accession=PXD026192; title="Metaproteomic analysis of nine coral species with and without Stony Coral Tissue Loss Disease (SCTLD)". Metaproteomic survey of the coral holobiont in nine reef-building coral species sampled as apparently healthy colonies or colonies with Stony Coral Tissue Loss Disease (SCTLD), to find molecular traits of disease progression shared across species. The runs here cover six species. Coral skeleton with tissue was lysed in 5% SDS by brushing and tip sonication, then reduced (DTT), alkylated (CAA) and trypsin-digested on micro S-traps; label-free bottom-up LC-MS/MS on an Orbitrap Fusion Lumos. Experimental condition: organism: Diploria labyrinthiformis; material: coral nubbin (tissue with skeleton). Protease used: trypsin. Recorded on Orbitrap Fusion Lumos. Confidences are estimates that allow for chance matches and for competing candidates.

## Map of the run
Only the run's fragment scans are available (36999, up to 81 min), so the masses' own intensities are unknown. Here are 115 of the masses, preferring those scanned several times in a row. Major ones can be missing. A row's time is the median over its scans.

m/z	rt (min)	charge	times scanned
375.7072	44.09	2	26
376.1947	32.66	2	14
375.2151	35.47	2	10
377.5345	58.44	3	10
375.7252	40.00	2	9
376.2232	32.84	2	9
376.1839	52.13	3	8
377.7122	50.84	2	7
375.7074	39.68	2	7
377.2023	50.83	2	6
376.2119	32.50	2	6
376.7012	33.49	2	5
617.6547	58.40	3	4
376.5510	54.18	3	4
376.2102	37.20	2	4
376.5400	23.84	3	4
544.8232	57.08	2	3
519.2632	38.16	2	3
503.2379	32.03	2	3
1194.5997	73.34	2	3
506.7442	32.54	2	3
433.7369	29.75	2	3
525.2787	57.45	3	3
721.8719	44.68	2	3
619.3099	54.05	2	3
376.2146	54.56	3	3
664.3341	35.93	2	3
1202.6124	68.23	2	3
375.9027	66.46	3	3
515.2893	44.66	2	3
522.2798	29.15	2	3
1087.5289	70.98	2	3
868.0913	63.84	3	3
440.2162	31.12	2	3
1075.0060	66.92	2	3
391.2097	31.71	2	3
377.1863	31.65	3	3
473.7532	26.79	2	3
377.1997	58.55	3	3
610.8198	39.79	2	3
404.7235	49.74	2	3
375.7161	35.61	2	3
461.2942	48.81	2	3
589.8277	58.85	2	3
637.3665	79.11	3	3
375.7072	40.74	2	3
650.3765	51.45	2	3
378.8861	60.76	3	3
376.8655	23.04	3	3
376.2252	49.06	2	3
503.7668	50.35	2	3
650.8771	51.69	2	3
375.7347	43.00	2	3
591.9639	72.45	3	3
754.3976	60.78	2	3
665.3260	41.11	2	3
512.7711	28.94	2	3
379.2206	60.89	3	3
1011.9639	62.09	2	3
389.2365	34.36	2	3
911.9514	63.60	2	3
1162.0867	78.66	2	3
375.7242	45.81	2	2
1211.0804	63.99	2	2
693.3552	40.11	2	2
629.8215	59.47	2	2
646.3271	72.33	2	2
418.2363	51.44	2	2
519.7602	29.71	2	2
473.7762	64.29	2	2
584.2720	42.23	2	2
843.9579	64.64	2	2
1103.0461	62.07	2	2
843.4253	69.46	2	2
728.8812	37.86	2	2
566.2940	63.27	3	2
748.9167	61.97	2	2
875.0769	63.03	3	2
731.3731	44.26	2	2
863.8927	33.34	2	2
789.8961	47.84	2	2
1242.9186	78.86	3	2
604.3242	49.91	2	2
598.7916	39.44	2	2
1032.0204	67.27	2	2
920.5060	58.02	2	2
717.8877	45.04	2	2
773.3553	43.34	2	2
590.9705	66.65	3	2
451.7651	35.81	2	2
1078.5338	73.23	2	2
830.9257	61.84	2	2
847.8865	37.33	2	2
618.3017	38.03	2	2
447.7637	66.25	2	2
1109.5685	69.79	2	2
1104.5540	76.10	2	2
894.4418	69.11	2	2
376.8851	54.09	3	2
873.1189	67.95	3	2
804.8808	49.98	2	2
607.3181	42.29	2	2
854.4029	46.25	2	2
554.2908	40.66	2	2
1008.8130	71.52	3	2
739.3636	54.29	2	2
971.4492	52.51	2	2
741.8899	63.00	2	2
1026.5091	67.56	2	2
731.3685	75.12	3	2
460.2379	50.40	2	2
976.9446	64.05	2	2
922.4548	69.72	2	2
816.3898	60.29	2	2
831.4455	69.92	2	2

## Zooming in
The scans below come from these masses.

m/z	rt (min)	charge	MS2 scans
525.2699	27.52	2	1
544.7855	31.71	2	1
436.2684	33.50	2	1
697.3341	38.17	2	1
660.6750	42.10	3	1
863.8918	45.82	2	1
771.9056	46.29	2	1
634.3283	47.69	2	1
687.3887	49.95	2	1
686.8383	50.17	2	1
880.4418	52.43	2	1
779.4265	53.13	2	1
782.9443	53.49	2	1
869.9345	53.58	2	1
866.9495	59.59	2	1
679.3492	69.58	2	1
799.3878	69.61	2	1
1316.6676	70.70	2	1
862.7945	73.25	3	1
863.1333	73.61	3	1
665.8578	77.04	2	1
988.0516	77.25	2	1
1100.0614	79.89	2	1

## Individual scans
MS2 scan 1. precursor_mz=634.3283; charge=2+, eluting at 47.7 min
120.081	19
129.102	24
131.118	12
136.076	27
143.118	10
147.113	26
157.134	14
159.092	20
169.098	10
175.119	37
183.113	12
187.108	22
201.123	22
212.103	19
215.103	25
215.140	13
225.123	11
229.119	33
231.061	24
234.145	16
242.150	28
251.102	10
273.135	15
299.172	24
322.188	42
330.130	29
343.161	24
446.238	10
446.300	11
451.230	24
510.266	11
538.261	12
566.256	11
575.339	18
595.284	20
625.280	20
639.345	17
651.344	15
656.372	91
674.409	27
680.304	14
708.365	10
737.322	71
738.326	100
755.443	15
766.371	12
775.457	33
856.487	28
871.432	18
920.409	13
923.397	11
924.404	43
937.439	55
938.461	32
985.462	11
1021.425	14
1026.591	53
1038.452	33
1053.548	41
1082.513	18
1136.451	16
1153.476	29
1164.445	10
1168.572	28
Peak labels:
y1 +K 147.113
y2 +S 234.145
y4 +LV 446.300
y5 +E 575.339
y6 +V 674.409
y7 +T 775.457
y9 +DY 1053.548
y10 +D 1168.572
b2 +VD 215.103
b3 +D 330.130
y1-18 129.102
a2 187.108
immonium Y 136.076
Candidate peptides:
1. VDDYTVELVSK, 0.99

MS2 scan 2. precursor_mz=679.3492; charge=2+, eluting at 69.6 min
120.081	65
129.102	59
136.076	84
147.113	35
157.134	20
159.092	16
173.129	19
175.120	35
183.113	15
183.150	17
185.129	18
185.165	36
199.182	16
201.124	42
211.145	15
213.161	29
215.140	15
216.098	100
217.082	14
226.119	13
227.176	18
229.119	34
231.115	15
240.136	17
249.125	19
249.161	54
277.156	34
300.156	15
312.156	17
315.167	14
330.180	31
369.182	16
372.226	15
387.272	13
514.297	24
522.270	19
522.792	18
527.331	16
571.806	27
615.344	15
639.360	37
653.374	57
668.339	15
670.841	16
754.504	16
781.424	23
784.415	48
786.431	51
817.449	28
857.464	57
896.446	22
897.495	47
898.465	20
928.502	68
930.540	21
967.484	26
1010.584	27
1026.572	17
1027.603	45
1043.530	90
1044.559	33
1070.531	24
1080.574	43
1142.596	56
Peak labels:
y1 +R 175.120
y3 +LV 387.272
y5 +HN[+0.9840] 639.360
y6 +F 786.431
y7 +A 857.464
y8 +A 928.502
y9 +D 1043.530
y9^2 522.270
y10 +V 1142.596
y10^2 571.806
b2 +TN 216.098
b3 +V 315.167
p-17^2 670.841
immonium F 120.081
Candidate peptides:
1. TNVDAAFHN[+0.9840]LVR, 0.98

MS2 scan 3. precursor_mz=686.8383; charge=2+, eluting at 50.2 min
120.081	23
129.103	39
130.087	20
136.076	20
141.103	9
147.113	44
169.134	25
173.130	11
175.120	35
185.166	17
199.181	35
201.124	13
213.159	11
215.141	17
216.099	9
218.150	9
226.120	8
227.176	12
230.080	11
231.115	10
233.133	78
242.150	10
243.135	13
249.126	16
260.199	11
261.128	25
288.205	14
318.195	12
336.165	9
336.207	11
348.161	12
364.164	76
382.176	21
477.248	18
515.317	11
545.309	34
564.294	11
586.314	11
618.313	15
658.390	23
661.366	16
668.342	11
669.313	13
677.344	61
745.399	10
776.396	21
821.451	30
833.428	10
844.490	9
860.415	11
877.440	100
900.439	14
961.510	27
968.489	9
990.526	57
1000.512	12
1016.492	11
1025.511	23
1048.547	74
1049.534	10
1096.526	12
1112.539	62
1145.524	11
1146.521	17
Peak labels:
y1 +R 175.120
y5 545.309
y6 +L 658.390
y7 +Y 821.451
y8 +M[+15.9949] 968.489
y9 +G 1025.511
y10 +S 1112.539
b2 +M[+15.9949]I 261.128
b3 +S 348.161
y9-64 961.510
y10-64 1048.547
a2 233.133
immonium Y 136.076
Candidate peptides:
1. M[+15.9949]ISGM[+15.9949]YLGELAR, 0.99

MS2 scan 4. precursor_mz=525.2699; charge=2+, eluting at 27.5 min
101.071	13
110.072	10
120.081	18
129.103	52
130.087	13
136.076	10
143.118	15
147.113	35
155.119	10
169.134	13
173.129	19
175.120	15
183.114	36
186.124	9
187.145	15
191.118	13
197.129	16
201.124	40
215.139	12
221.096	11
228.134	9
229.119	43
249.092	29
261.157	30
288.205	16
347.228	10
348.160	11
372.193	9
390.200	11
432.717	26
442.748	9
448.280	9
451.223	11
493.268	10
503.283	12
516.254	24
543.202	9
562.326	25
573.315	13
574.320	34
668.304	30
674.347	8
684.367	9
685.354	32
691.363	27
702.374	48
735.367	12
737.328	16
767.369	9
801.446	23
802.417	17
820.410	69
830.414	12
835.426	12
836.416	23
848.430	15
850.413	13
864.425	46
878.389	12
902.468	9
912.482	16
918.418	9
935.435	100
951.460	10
Peak labels:
y1 +K 147.113
y2 +N 261.157
y3 +E 390.200
y4 +L 503.283
y5 +A 574.320
y6 +Q 702.374
y7 +V 801.446
b2 +M[+15.9949]T 249.092
b3 +V 348.160
y1-18 129.103
y1-17 130.087
y3-18 372.193
y6-18 684.367
y6-17 685.354
y8-18^2 442.748
a2 221.096
p-64^2 493.268
immonium Q 101.071
Candidate peptides:
1. M[+15.9949]TVQALENK, 0.99

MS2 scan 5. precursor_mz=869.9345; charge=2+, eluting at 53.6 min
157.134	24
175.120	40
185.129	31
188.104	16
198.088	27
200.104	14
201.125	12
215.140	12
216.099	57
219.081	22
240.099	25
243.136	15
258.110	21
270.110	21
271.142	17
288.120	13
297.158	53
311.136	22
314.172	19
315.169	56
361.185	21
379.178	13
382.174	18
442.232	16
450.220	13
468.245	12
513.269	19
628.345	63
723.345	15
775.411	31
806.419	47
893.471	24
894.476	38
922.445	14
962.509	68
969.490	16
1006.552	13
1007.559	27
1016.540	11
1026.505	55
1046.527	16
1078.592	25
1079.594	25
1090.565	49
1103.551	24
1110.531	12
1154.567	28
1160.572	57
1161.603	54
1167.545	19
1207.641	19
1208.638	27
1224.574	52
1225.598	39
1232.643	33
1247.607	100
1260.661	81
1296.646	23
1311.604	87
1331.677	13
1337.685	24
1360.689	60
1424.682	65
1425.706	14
Peak labels:
y1 +R 175.120
y3 +AD 361.185
y6 +PGI 628.345
y7 +F 775.411
y8 +M[+15.9949] 922.445
y10 +ST 1110.531
y11 +G 1167.545
y12 +G 1224.574
y13 +S 1311.604
y14 +L 1424.682
b2 +NT 216.099
b3 +V 315.169
y10-64 1046.527
y11-64 1103.551
y12-64 1160.572
y13-64 1247.607
y14-64 1360.689
b2-18 198.088
b3-18 297.158
a2 188.104
Candidate peptides:
1. NTVLSGGSTM[+15.9949]FPGIADR, 0.99

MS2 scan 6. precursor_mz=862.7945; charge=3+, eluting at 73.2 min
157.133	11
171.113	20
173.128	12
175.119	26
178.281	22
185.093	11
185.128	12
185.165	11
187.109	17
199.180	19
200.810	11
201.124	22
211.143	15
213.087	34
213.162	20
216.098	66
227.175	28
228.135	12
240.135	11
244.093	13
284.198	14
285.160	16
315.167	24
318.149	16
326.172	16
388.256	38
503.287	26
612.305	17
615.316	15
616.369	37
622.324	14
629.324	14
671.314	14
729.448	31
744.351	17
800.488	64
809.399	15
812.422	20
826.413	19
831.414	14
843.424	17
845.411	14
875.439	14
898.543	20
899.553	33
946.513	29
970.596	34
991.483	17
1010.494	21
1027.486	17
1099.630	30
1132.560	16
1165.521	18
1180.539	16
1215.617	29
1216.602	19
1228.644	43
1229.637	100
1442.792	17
Peak labels:
y4 388.256
y5 +D 503.287
y6 +I 616.369
y7 +I 729.448
y8 +A 800.488
y9 +V 899.553
y10 +A 970.596
y11 +E 1099.630
y15 1442.792
b2 +TN 216.098
b3 +V 315.167
b6 +SNI 629.324
b7 +D 744.351
b8 +V 843.424
b12 1215.617
b6-17 612.305
b10-18 1027.486
internal VAG 228.135
internal DGA 244.093
internal VAI 284.198
Candidate peptides:
1. TNVSNIDVTTVAGSQEAVAIIDGALK, 0.99

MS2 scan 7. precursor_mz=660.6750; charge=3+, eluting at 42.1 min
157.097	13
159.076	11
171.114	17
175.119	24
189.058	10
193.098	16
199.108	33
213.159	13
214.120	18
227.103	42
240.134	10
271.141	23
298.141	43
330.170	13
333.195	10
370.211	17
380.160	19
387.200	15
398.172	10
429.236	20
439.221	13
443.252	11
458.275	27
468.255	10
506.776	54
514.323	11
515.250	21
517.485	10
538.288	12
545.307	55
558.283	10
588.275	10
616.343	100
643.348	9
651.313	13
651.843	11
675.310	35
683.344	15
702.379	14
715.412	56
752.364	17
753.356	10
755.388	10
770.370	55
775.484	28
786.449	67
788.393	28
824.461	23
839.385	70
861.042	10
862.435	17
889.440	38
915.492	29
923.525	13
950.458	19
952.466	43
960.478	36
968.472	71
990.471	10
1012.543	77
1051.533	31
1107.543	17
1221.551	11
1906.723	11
Peak labels:
y1 +R 175.119
y4 +PVS 458.275
y5 +S 545.307
y6 +A 616.343
y7 +V 715.412
y8 +A 786.449
y9 +E 915.492
y10 +P 1012.543
y10^2 506.776
b5 515.250
b7 +PA 683.344
b8 +S 770.370
b10 +PT 968.472
b2-18 240.134
b3-17 298.141
b8-18 752.364
b10-18 950.458
internal AS 159.076
internal AV 171.114
internal PT 199.108
internal PE 227.103
Candidate peptides:
1. KEGEAPASPTPEAVASPVSR, 0.99

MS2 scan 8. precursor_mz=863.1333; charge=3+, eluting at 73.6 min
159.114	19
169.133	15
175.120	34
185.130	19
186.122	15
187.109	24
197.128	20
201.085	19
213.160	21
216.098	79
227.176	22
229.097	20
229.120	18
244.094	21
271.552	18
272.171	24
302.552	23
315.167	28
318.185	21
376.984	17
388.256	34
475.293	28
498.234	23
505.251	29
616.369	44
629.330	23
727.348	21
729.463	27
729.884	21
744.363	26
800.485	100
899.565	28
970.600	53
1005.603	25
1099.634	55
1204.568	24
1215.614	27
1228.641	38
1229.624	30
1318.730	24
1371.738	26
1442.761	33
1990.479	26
Peak labels:
y4 388.256
y6 +ID 616.369
y7 +I 729.463
y8 +A 800.485
y9 +V 899.565
y10 +A 970.600
y11 +E 1099.634
y14 +GSQ 1371.738
y15 +A 1442.761
b2 +TN 216.098
b3 +V 315.167
b6 +SNI 629.330
b7 +D 744.363
b12 1215.614
y4-17^2 186.122
b5-18 498.234
internal VS-28 159.114
internal AI 185.130
internal VS 187.109
internal EA 201.085
internal II 227.176
internal ID 229.120
internal DGA 244.094
Candidate peptides:
1. TNVSNIDVTTVAGSQEAVAIIDGALK via the M+1 peak, 0.99

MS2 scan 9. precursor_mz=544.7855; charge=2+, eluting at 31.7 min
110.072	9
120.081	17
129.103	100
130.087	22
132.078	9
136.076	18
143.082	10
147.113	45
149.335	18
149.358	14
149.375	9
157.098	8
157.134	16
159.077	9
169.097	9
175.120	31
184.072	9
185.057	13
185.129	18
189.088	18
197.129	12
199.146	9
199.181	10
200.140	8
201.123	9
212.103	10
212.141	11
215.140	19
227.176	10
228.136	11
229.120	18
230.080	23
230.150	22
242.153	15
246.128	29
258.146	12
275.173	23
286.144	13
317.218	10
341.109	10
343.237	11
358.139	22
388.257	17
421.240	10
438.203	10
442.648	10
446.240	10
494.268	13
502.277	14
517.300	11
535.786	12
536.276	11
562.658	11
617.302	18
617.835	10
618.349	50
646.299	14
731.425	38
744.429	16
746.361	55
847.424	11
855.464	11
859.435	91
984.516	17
Peak labels: nothing assigned
Candidate peptides: none found

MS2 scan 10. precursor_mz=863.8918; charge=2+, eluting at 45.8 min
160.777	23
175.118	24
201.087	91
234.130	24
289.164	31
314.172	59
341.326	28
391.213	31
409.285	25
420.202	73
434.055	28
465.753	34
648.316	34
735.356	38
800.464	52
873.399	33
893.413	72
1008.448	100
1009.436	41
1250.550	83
Peak labels:
y1 +R 175.118
y3 +GG 289.164
y4 +M 420.202
y6 +LD 648.316
y7 +S 735.356
y9 +GT 893.413
y10 +D 1008.448
y12 +NQ 1250.550
b2 +AE 201.087
b3 +L 314.172
Candidate peptides:
1. AELYNQDGTSLDMGGR, 0.99

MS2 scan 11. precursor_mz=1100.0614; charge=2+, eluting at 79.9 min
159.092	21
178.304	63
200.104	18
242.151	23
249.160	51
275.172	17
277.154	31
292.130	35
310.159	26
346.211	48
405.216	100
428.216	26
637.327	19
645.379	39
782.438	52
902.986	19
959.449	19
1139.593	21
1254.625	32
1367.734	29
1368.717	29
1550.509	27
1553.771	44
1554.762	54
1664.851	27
Peak labels:
y2 +QK 275.172
y3 +A 346.211
y5 +WI 645.379
y6 +H 782.438
y9 +DLE 1139.593
y10 +D 1254.625
y13 +GEI 1553.771
b2 +LY 277.154
b3 +Q 405.216
b13 1554.762
a2 249.160
internal AQ 200.104
internal QL 242.151
internal YQ 292.130
internal LQGE 428.216
immonium W 159.092
Candidate peptides:
1. LYQLQGEIDDLEHWIAQK, 0.99

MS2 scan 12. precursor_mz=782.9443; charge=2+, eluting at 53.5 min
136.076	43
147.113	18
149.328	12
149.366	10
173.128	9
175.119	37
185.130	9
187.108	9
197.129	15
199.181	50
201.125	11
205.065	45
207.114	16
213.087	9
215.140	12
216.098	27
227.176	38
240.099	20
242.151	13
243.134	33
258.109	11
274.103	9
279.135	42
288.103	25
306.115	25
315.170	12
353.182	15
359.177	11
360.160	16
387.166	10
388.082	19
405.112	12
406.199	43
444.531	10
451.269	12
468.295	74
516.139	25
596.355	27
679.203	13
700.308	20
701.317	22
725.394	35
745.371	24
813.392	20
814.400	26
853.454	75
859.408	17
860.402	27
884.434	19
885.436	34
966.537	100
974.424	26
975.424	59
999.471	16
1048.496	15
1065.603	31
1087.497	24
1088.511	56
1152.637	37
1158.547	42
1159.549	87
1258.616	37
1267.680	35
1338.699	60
Peak labels:
y1 +R 175.119
y4 +PPV 468.295
y5 +Q 596.355
y6 +E 725.394
y7 +Q 853.454
y8 +L 966.537
y9 +V 1065.603
y10 +S 1152.637
y11 +D 1267.680
y12 +A 1338.699
b2 +IL 227.176
y4-17 451.269
a2 199.181
internal ADS 274.103
Candidate peptides:
1. ILADSVLQEQPPVR, 0.99

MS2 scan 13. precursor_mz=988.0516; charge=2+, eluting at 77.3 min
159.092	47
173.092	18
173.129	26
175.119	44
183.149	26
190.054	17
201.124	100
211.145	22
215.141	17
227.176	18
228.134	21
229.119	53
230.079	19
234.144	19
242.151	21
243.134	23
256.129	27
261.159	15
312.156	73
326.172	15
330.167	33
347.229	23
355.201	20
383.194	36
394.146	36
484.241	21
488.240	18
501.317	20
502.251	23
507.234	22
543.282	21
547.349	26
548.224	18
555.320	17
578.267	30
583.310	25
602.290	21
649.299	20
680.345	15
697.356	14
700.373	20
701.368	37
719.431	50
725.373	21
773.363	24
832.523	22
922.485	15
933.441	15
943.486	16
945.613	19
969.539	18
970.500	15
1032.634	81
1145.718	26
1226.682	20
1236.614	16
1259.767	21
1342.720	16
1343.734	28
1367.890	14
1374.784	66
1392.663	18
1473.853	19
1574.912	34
Peak labels:
y2 +SK 234.144
y3 +L 347.229
y5 +SI 547.349
y7 +TA 719.431
y8 +I 832.523
y9 +L 945.613
y10 +S 1032.634
y11 +I 1145.718
y12 +N 1259.767
y13 +D 1374.784
y14 +V 1473.853
y15 +T 1574.912
b2 +DI 229.119
b3 +T 330.167
b5 +AT 502.251
b9 943.486
b3-18 312.156
b4-18 383.194
b5-18 484.241
b6-18 583.310
a2 201.124
internal TA 173.092
internal IT 215.141
internal LI 227.176
internal NI 228.134
internal DN 230.079
Candidate peptides:
1. DITATVDNISLITASILSK, 0.90

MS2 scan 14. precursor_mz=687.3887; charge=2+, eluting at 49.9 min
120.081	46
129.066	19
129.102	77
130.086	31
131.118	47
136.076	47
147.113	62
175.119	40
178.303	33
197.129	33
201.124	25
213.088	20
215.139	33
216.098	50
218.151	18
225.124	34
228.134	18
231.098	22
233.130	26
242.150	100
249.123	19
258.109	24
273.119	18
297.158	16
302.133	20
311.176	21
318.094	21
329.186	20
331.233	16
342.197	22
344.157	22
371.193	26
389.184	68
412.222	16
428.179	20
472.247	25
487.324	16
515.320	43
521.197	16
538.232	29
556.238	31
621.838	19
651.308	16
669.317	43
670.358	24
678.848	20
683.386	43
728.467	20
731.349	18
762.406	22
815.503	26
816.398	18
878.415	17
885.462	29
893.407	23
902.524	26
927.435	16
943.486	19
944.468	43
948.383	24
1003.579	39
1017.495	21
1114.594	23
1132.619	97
Peak labels:
y1 +K 147.113
y2 +A 218.151
y3 +L 331.233
y5 +GV 487.324
y8 +GLA 728.467
y9 +S 815.503
y10 +S 902.524
y11 +T 1003.579
y12 +E 1132.619
b2 +LQ 242.150
b3 +E 371.193
b4 +T 472.247
b10 944.468
y1-18 129.102
y1-17 130.086
y2-17 201.124
y13-18^2 621.838
b2-17 225.124
b10-17 927.435
internal AGV 228.134
Candidate peptides:
1. LQETSSGLAGVLAK, 0.99

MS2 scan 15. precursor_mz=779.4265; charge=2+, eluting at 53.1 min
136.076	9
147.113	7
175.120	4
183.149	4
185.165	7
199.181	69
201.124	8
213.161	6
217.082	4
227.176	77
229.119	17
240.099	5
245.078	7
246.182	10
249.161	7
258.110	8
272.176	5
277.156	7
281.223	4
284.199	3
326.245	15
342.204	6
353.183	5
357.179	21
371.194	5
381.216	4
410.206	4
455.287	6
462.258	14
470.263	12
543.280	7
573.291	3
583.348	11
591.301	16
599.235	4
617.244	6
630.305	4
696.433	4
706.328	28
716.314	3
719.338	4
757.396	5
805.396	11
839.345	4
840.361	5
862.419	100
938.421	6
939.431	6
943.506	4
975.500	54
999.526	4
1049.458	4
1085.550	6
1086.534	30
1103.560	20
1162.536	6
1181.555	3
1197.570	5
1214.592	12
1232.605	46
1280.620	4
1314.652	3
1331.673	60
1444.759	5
Peak labels:
y1 +K 147.113
y2 +V 246.182
y4 +SE 462.258
y5 +E 591.301
y6 +D 706.328
y7 +V 805.396
y8 +G 862.419
y9 +L 975.500
y10 +Q 1103.560
y11 +E 1232.605
y12 +V 1331.673
y13 +I 1444.759
b2 +II 227.176
b3 +V 326.245
b4 +E 455.287
b5 +Q 583.348
b6 +L 696.433
y5-18 573.291
y10-18 1085.550
y10-17 1086.534
y10-18^2 543.280
y11-18 1214.592
y12-17 1314.652
a2 199.181
internal IV-28 185.165
internal VE-28 201.124
internal IV 213.161
internal ES 217.082
internal VE 229.119
internal EQ-18 240.099
internal DE 245.078
internal EQ 258.110
internal IVE 342.204
internal EQL-18 353.183
internal VEQ 357.179
internal EQL 371.194
internal IVEQ 470.263
Candidate peptides:
1. IIVEQLGVDESEVK, 0.99

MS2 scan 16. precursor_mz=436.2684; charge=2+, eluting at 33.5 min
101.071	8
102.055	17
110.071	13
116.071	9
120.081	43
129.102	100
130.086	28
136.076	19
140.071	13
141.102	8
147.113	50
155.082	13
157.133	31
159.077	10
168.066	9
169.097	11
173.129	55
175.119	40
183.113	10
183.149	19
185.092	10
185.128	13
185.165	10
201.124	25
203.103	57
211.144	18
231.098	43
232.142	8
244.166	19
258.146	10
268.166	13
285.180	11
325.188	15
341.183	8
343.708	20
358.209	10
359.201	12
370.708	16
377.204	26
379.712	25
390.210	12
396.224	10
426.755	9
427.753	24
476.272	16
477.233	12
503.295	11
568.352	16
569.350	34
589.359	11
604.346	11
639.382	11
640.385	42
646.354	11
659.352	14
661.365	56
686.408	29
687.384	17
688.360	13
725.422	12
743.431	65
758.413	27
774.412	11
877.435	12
Peak labels:
y1 +K 147.113
y3 +TQ[+0.9840] 377.204
y4 +V 476.272
y5 +L 589.359
y6 +P 686.408
y6^2 343.708
y7 +G 743.431
b7 725.422
y1-18 129.102
y1-17 130.086
y2-18 258.146
b2-17 169.097
p-17^2 427.753
internal GPL 268.166
Candidate peptides:
1. KGPLVTQ[+0.9840]K, 0.99

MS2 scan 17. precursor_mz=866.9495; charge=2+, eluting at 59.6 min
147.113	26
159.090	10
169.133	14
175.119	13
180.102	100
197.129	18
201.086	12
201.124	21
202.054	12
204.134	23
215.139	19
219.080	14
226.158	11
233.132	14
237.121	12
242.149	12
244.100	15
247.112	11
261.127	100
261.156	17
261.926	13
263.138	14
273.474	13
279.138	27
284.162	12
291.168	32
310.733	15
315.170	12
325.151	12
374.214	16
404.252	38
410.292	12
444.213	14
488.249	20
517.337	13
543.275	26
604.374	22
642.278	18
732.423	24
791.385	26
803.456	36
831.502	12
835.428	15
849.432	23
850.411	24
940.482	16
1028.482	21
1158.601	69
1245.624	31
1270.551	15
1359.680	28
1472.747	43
Peak labels:
y1 +K 147.113
y2 +G 204.134
y3 +S 291.168
y4 +I 404.252
y5 +I 517.337
y6 +S 604.374
y7 +Q 732.423
y8 +V 831.502
y11 +PDD 1158.601
y12 +S 1245.624
y13 +N 1359.680
y14 +L 1472.747
b2 +IM[+15.9949] 261.127
b3 +L 374.214
b4 +N 488.249
b2-64 197.129
a2 233.132
internal SI 201.124
internal PDDVQS 642.278
Candidate peptides:
1. IM[+15.9949]LNSPDDVQSIISGK, 0.99

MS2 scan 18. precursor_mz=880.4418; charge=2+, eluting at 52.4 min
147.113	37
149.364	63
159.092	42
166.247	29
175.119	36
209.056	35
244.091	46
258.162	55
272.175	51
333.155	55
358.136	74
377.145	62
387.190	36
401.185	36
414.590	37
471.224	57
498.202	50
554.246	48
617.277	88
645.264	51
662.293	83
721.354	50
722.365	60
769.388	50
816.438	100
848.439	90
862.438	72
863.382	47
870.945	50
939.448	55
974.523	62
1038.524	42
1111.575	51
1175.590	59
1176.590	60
Peak labels:
y1 +K 147.113
y9 939.448
y10 +V 1038.524
y11 +H 1175.590
b2 +EN 244.091
b3 +N 358.136
b4 +I 471.224
b6 +LH 721.354
y10-64 974.523
y11-64 1111.575
p-18^2 870.945
internal DTGI 387.190
y11+i 1176.590
Candidate peptides:
1. ENNILHVTDTGIGM[+15.9949]TK via the M+1 peak, 0.85
2. something unlisted, 0.15

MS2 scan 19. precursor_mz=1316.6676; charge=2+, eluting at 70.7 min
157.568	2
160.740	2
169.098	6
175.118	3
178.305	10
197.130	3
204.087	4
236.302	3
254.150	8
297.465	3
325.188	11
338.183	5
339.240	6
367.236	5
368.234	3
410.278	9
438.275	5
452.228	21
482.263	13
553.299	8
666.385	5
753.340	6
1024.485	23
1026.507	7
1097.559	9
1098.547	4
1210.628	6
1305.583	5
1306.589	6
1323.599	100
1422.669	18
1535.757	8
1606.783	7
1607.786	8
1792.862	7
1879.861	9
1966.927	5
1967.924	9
Peak labels:
y1 +R 175.118
y2 +Y 338.183
y4 +GG 452.228
y10 1097.559
y11 +I 1210.628
b13 1422.669
b14 +I 1535.757
b18 1967.924
Candidate peptides:
1. SC[+57.0215]VPVYKALM[+15.9949]EAGIEFGVVNGGYR, 0.45
2. QAPGKALEWLGGIC[+57.0215]GGGSTSFNPSLK, 0.05
3. something unlisted, 0.50
More than one sequence is compatible with the scan.

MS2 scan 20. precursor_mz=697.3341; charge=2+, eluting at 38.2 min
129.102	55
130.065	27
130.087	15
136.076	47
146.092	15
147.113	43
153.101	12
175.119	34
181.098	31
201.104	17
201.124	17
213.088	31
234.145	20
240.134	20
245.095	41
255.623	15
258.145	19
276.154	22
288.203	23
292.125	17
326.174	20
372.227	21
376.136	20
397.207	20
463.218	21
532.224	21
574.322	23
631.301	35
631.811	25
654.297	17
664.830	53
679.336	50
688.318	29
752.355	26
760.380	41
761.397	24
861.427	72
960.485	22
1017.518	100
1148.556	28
Peak labels:
y1 +K 147.113
y2 +E 276.154
y5 +NLA 574.322
y7 +GE 760.380
y8 +T 861.427
y10 +GV 1017.518
y11 +M 1148.556
b2 +M[+15.9949]P 245.095
b3 +M 376.136
b5 +GV 532.224
y1-18 129.102
y1-17 130.087
y2-18 258.145
b2-64 181.098
p-64^2 664.830
p-17^2 688.318
internal VT 201.124
Candidate peptides:
1. M[+15.9949]PMGVTGENLAEK via the M+1 peak, 0.95

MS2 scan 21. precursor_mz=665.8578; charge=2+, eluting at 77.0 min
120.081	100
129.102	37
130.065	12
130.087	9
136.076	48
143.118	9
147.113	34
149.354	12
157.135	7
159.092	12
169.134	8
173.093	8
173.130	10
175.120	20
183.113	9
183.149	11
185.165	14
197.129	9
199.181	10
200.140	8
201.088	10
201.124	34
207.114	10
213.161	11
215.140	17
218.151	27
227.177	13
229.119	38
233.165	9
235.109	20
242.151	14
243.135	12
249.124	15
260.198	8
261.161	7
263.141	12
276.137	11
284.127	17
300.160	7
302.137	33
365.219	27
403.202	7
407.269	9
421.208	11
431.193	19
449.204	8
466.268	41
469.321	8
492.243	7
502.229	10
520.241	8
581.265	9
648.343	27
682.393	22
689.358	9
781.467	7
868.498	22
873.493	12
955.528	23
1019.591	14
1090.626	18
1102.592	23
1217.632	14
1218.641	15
Peak labels:
y1 +K 147.113
y2 +L 260.198
y3 +F 407.269
y5 +FQ 682.393
y6 +V 781.467
y7 +S 868.498
y8 +S 955.528
y9 +F 1102.592
y10 +D 1217.632
b2 +LD 229.119
y1-18 129.102
y1-17 130.087
a2 201.124
internal FSSV 421.208
immonium F 120.081
y10+i 1218.641
Candidate peptides:
1. LDFSSVFQFLK, 0.99

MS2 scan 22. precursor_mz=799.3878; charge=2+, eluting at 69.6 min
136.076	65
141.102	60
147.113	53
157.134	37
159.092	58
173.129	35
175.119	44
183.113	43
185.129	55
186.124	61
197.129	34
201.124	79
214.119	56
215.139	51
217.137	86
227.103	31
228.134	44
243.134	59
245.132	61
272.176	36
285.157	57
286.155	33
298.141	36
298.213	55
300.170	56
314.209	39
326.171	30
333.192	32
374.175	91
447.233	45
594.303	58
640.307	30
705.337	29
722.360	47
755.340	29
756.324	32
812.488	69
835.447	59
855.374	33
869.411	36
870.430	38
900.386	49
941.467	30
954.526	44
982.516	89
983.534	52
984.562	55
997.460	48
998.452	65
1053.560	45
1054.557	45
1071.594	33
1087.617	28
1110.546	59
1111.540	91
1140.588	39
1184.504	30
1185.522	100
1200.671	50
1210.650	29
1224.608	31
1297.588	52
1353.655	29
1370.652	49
Peak labels:
y1 +K 147.113
y2 +W 333.192
y3 +N 447.233
y4 +F 594.303
y5 +Q 722.360
y6 +L 835.447
y7 +F 982.516
y8 +A 1053.560
y9 +S 1140.588
y11 +DN[+0.9840] 1370.652
b2 +LN 228.134
y5-17 705.337
immonium W 159.092
y8+i 1054.557
Candidate peptides:
1. LNDN[+0.9840]SAFLQFNWK, 0.95

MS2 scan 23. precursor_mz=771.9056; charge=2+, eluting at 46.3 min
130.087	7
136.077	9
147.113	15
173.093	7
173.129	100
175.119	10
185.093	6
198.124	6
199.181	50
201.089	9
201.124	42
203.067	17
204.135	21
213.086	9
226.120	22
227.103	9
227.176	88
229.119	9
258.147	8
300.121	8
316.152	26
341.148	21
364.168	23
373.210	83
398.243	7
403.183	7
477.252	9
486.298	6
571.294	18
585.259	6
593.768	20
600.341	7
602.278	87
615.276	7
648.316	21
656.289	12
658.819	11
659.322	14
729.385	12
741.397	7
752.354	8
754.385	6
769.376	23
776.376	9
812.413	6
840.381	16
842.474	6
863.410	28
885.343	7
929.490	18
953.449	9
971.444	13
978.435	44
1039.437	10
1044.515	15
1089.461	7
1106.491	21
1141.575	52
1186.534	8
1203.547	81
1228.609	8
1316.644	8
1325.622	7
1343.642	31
Peak labels:
y1 +K 147.113
y2 +G 204.135
y3 +C[+57.0215] 364.168
y4 +I 477.252
y6 +GN 648.316
y7 +Q 776.376
y8 +S 863.410
y9 +D 978.435
y10 +Q 1106.491
y11 +P 1203.547
y11^2 602.278
y12 +L 1316.644
y12^2 658.819
b2 +LL 227.176
y1-17 130.087
y10-17 1089.461
y11-17^2 593.768
a2 199.181
internal PQ-28 198.124
internal DS 203.067
internal PQ 226.120
internal PQD 341.148
y12^2+i 659.322
Candidate peptides:
1. LLLPQDSQGNIC[+57.0215]GK, 0.99

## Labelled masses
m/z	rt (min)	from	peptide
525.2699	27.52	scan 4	M[+15.9949]TVQALENK
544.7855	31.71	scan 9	unassigned
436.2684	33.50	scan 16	KGPLVTQ[+0.9840]K
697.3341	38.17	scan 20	M[+15.9949]PMGVTGENLAEK via the M+1 peak
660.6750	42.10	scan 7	KEGEAPASPTPEAVASPVSR
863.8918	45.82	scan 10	AELYNQDGTSLDMGGR
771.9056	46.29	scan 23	LLLPQDSQGNIC[+57.0215]GK
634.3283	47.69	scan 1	VDDYTVELVSK
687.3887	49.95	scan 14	LQETSSGLAGVLAK
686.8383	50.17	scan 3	M[+15.9949]ISGM[+15.9949]YLGELAR
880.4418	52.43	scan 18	ENNILHVTDTGIGM[+15.9949]TK via the M+1 peak
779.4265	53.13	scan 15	IIVEQLGVDESEVK
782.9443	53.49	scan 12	ILADSVLQEQPPVR
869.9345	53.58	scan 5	NTVLSGGSTM[+15.9949]FPGIADR
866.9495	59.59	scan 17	IM[+15.9949]LNSPDDVQSIISGK
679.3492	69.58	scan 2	TNVDAAFHN[+0.9840]LVR
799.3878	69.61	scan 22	LNDN[+0.9840]SAFLQFNWK
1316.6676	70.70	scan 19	SC[+57.0215]VPVYKALM[+15.9949]EAGIEFGVVNGGYR (only a guess)
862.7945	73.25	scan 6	TNVSNIDVTTVAGSQEAVAIIDGALK
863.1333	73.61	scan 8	TNVSNIDVTTVAGSQEAVAIIDGALK via the M+1 peak
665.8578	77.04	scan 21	LDFSSVFQFLK
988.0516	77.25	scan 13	DITATVDNISLITASILSK
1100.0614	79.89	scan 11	LYQLQGEIDDLEHWIAQK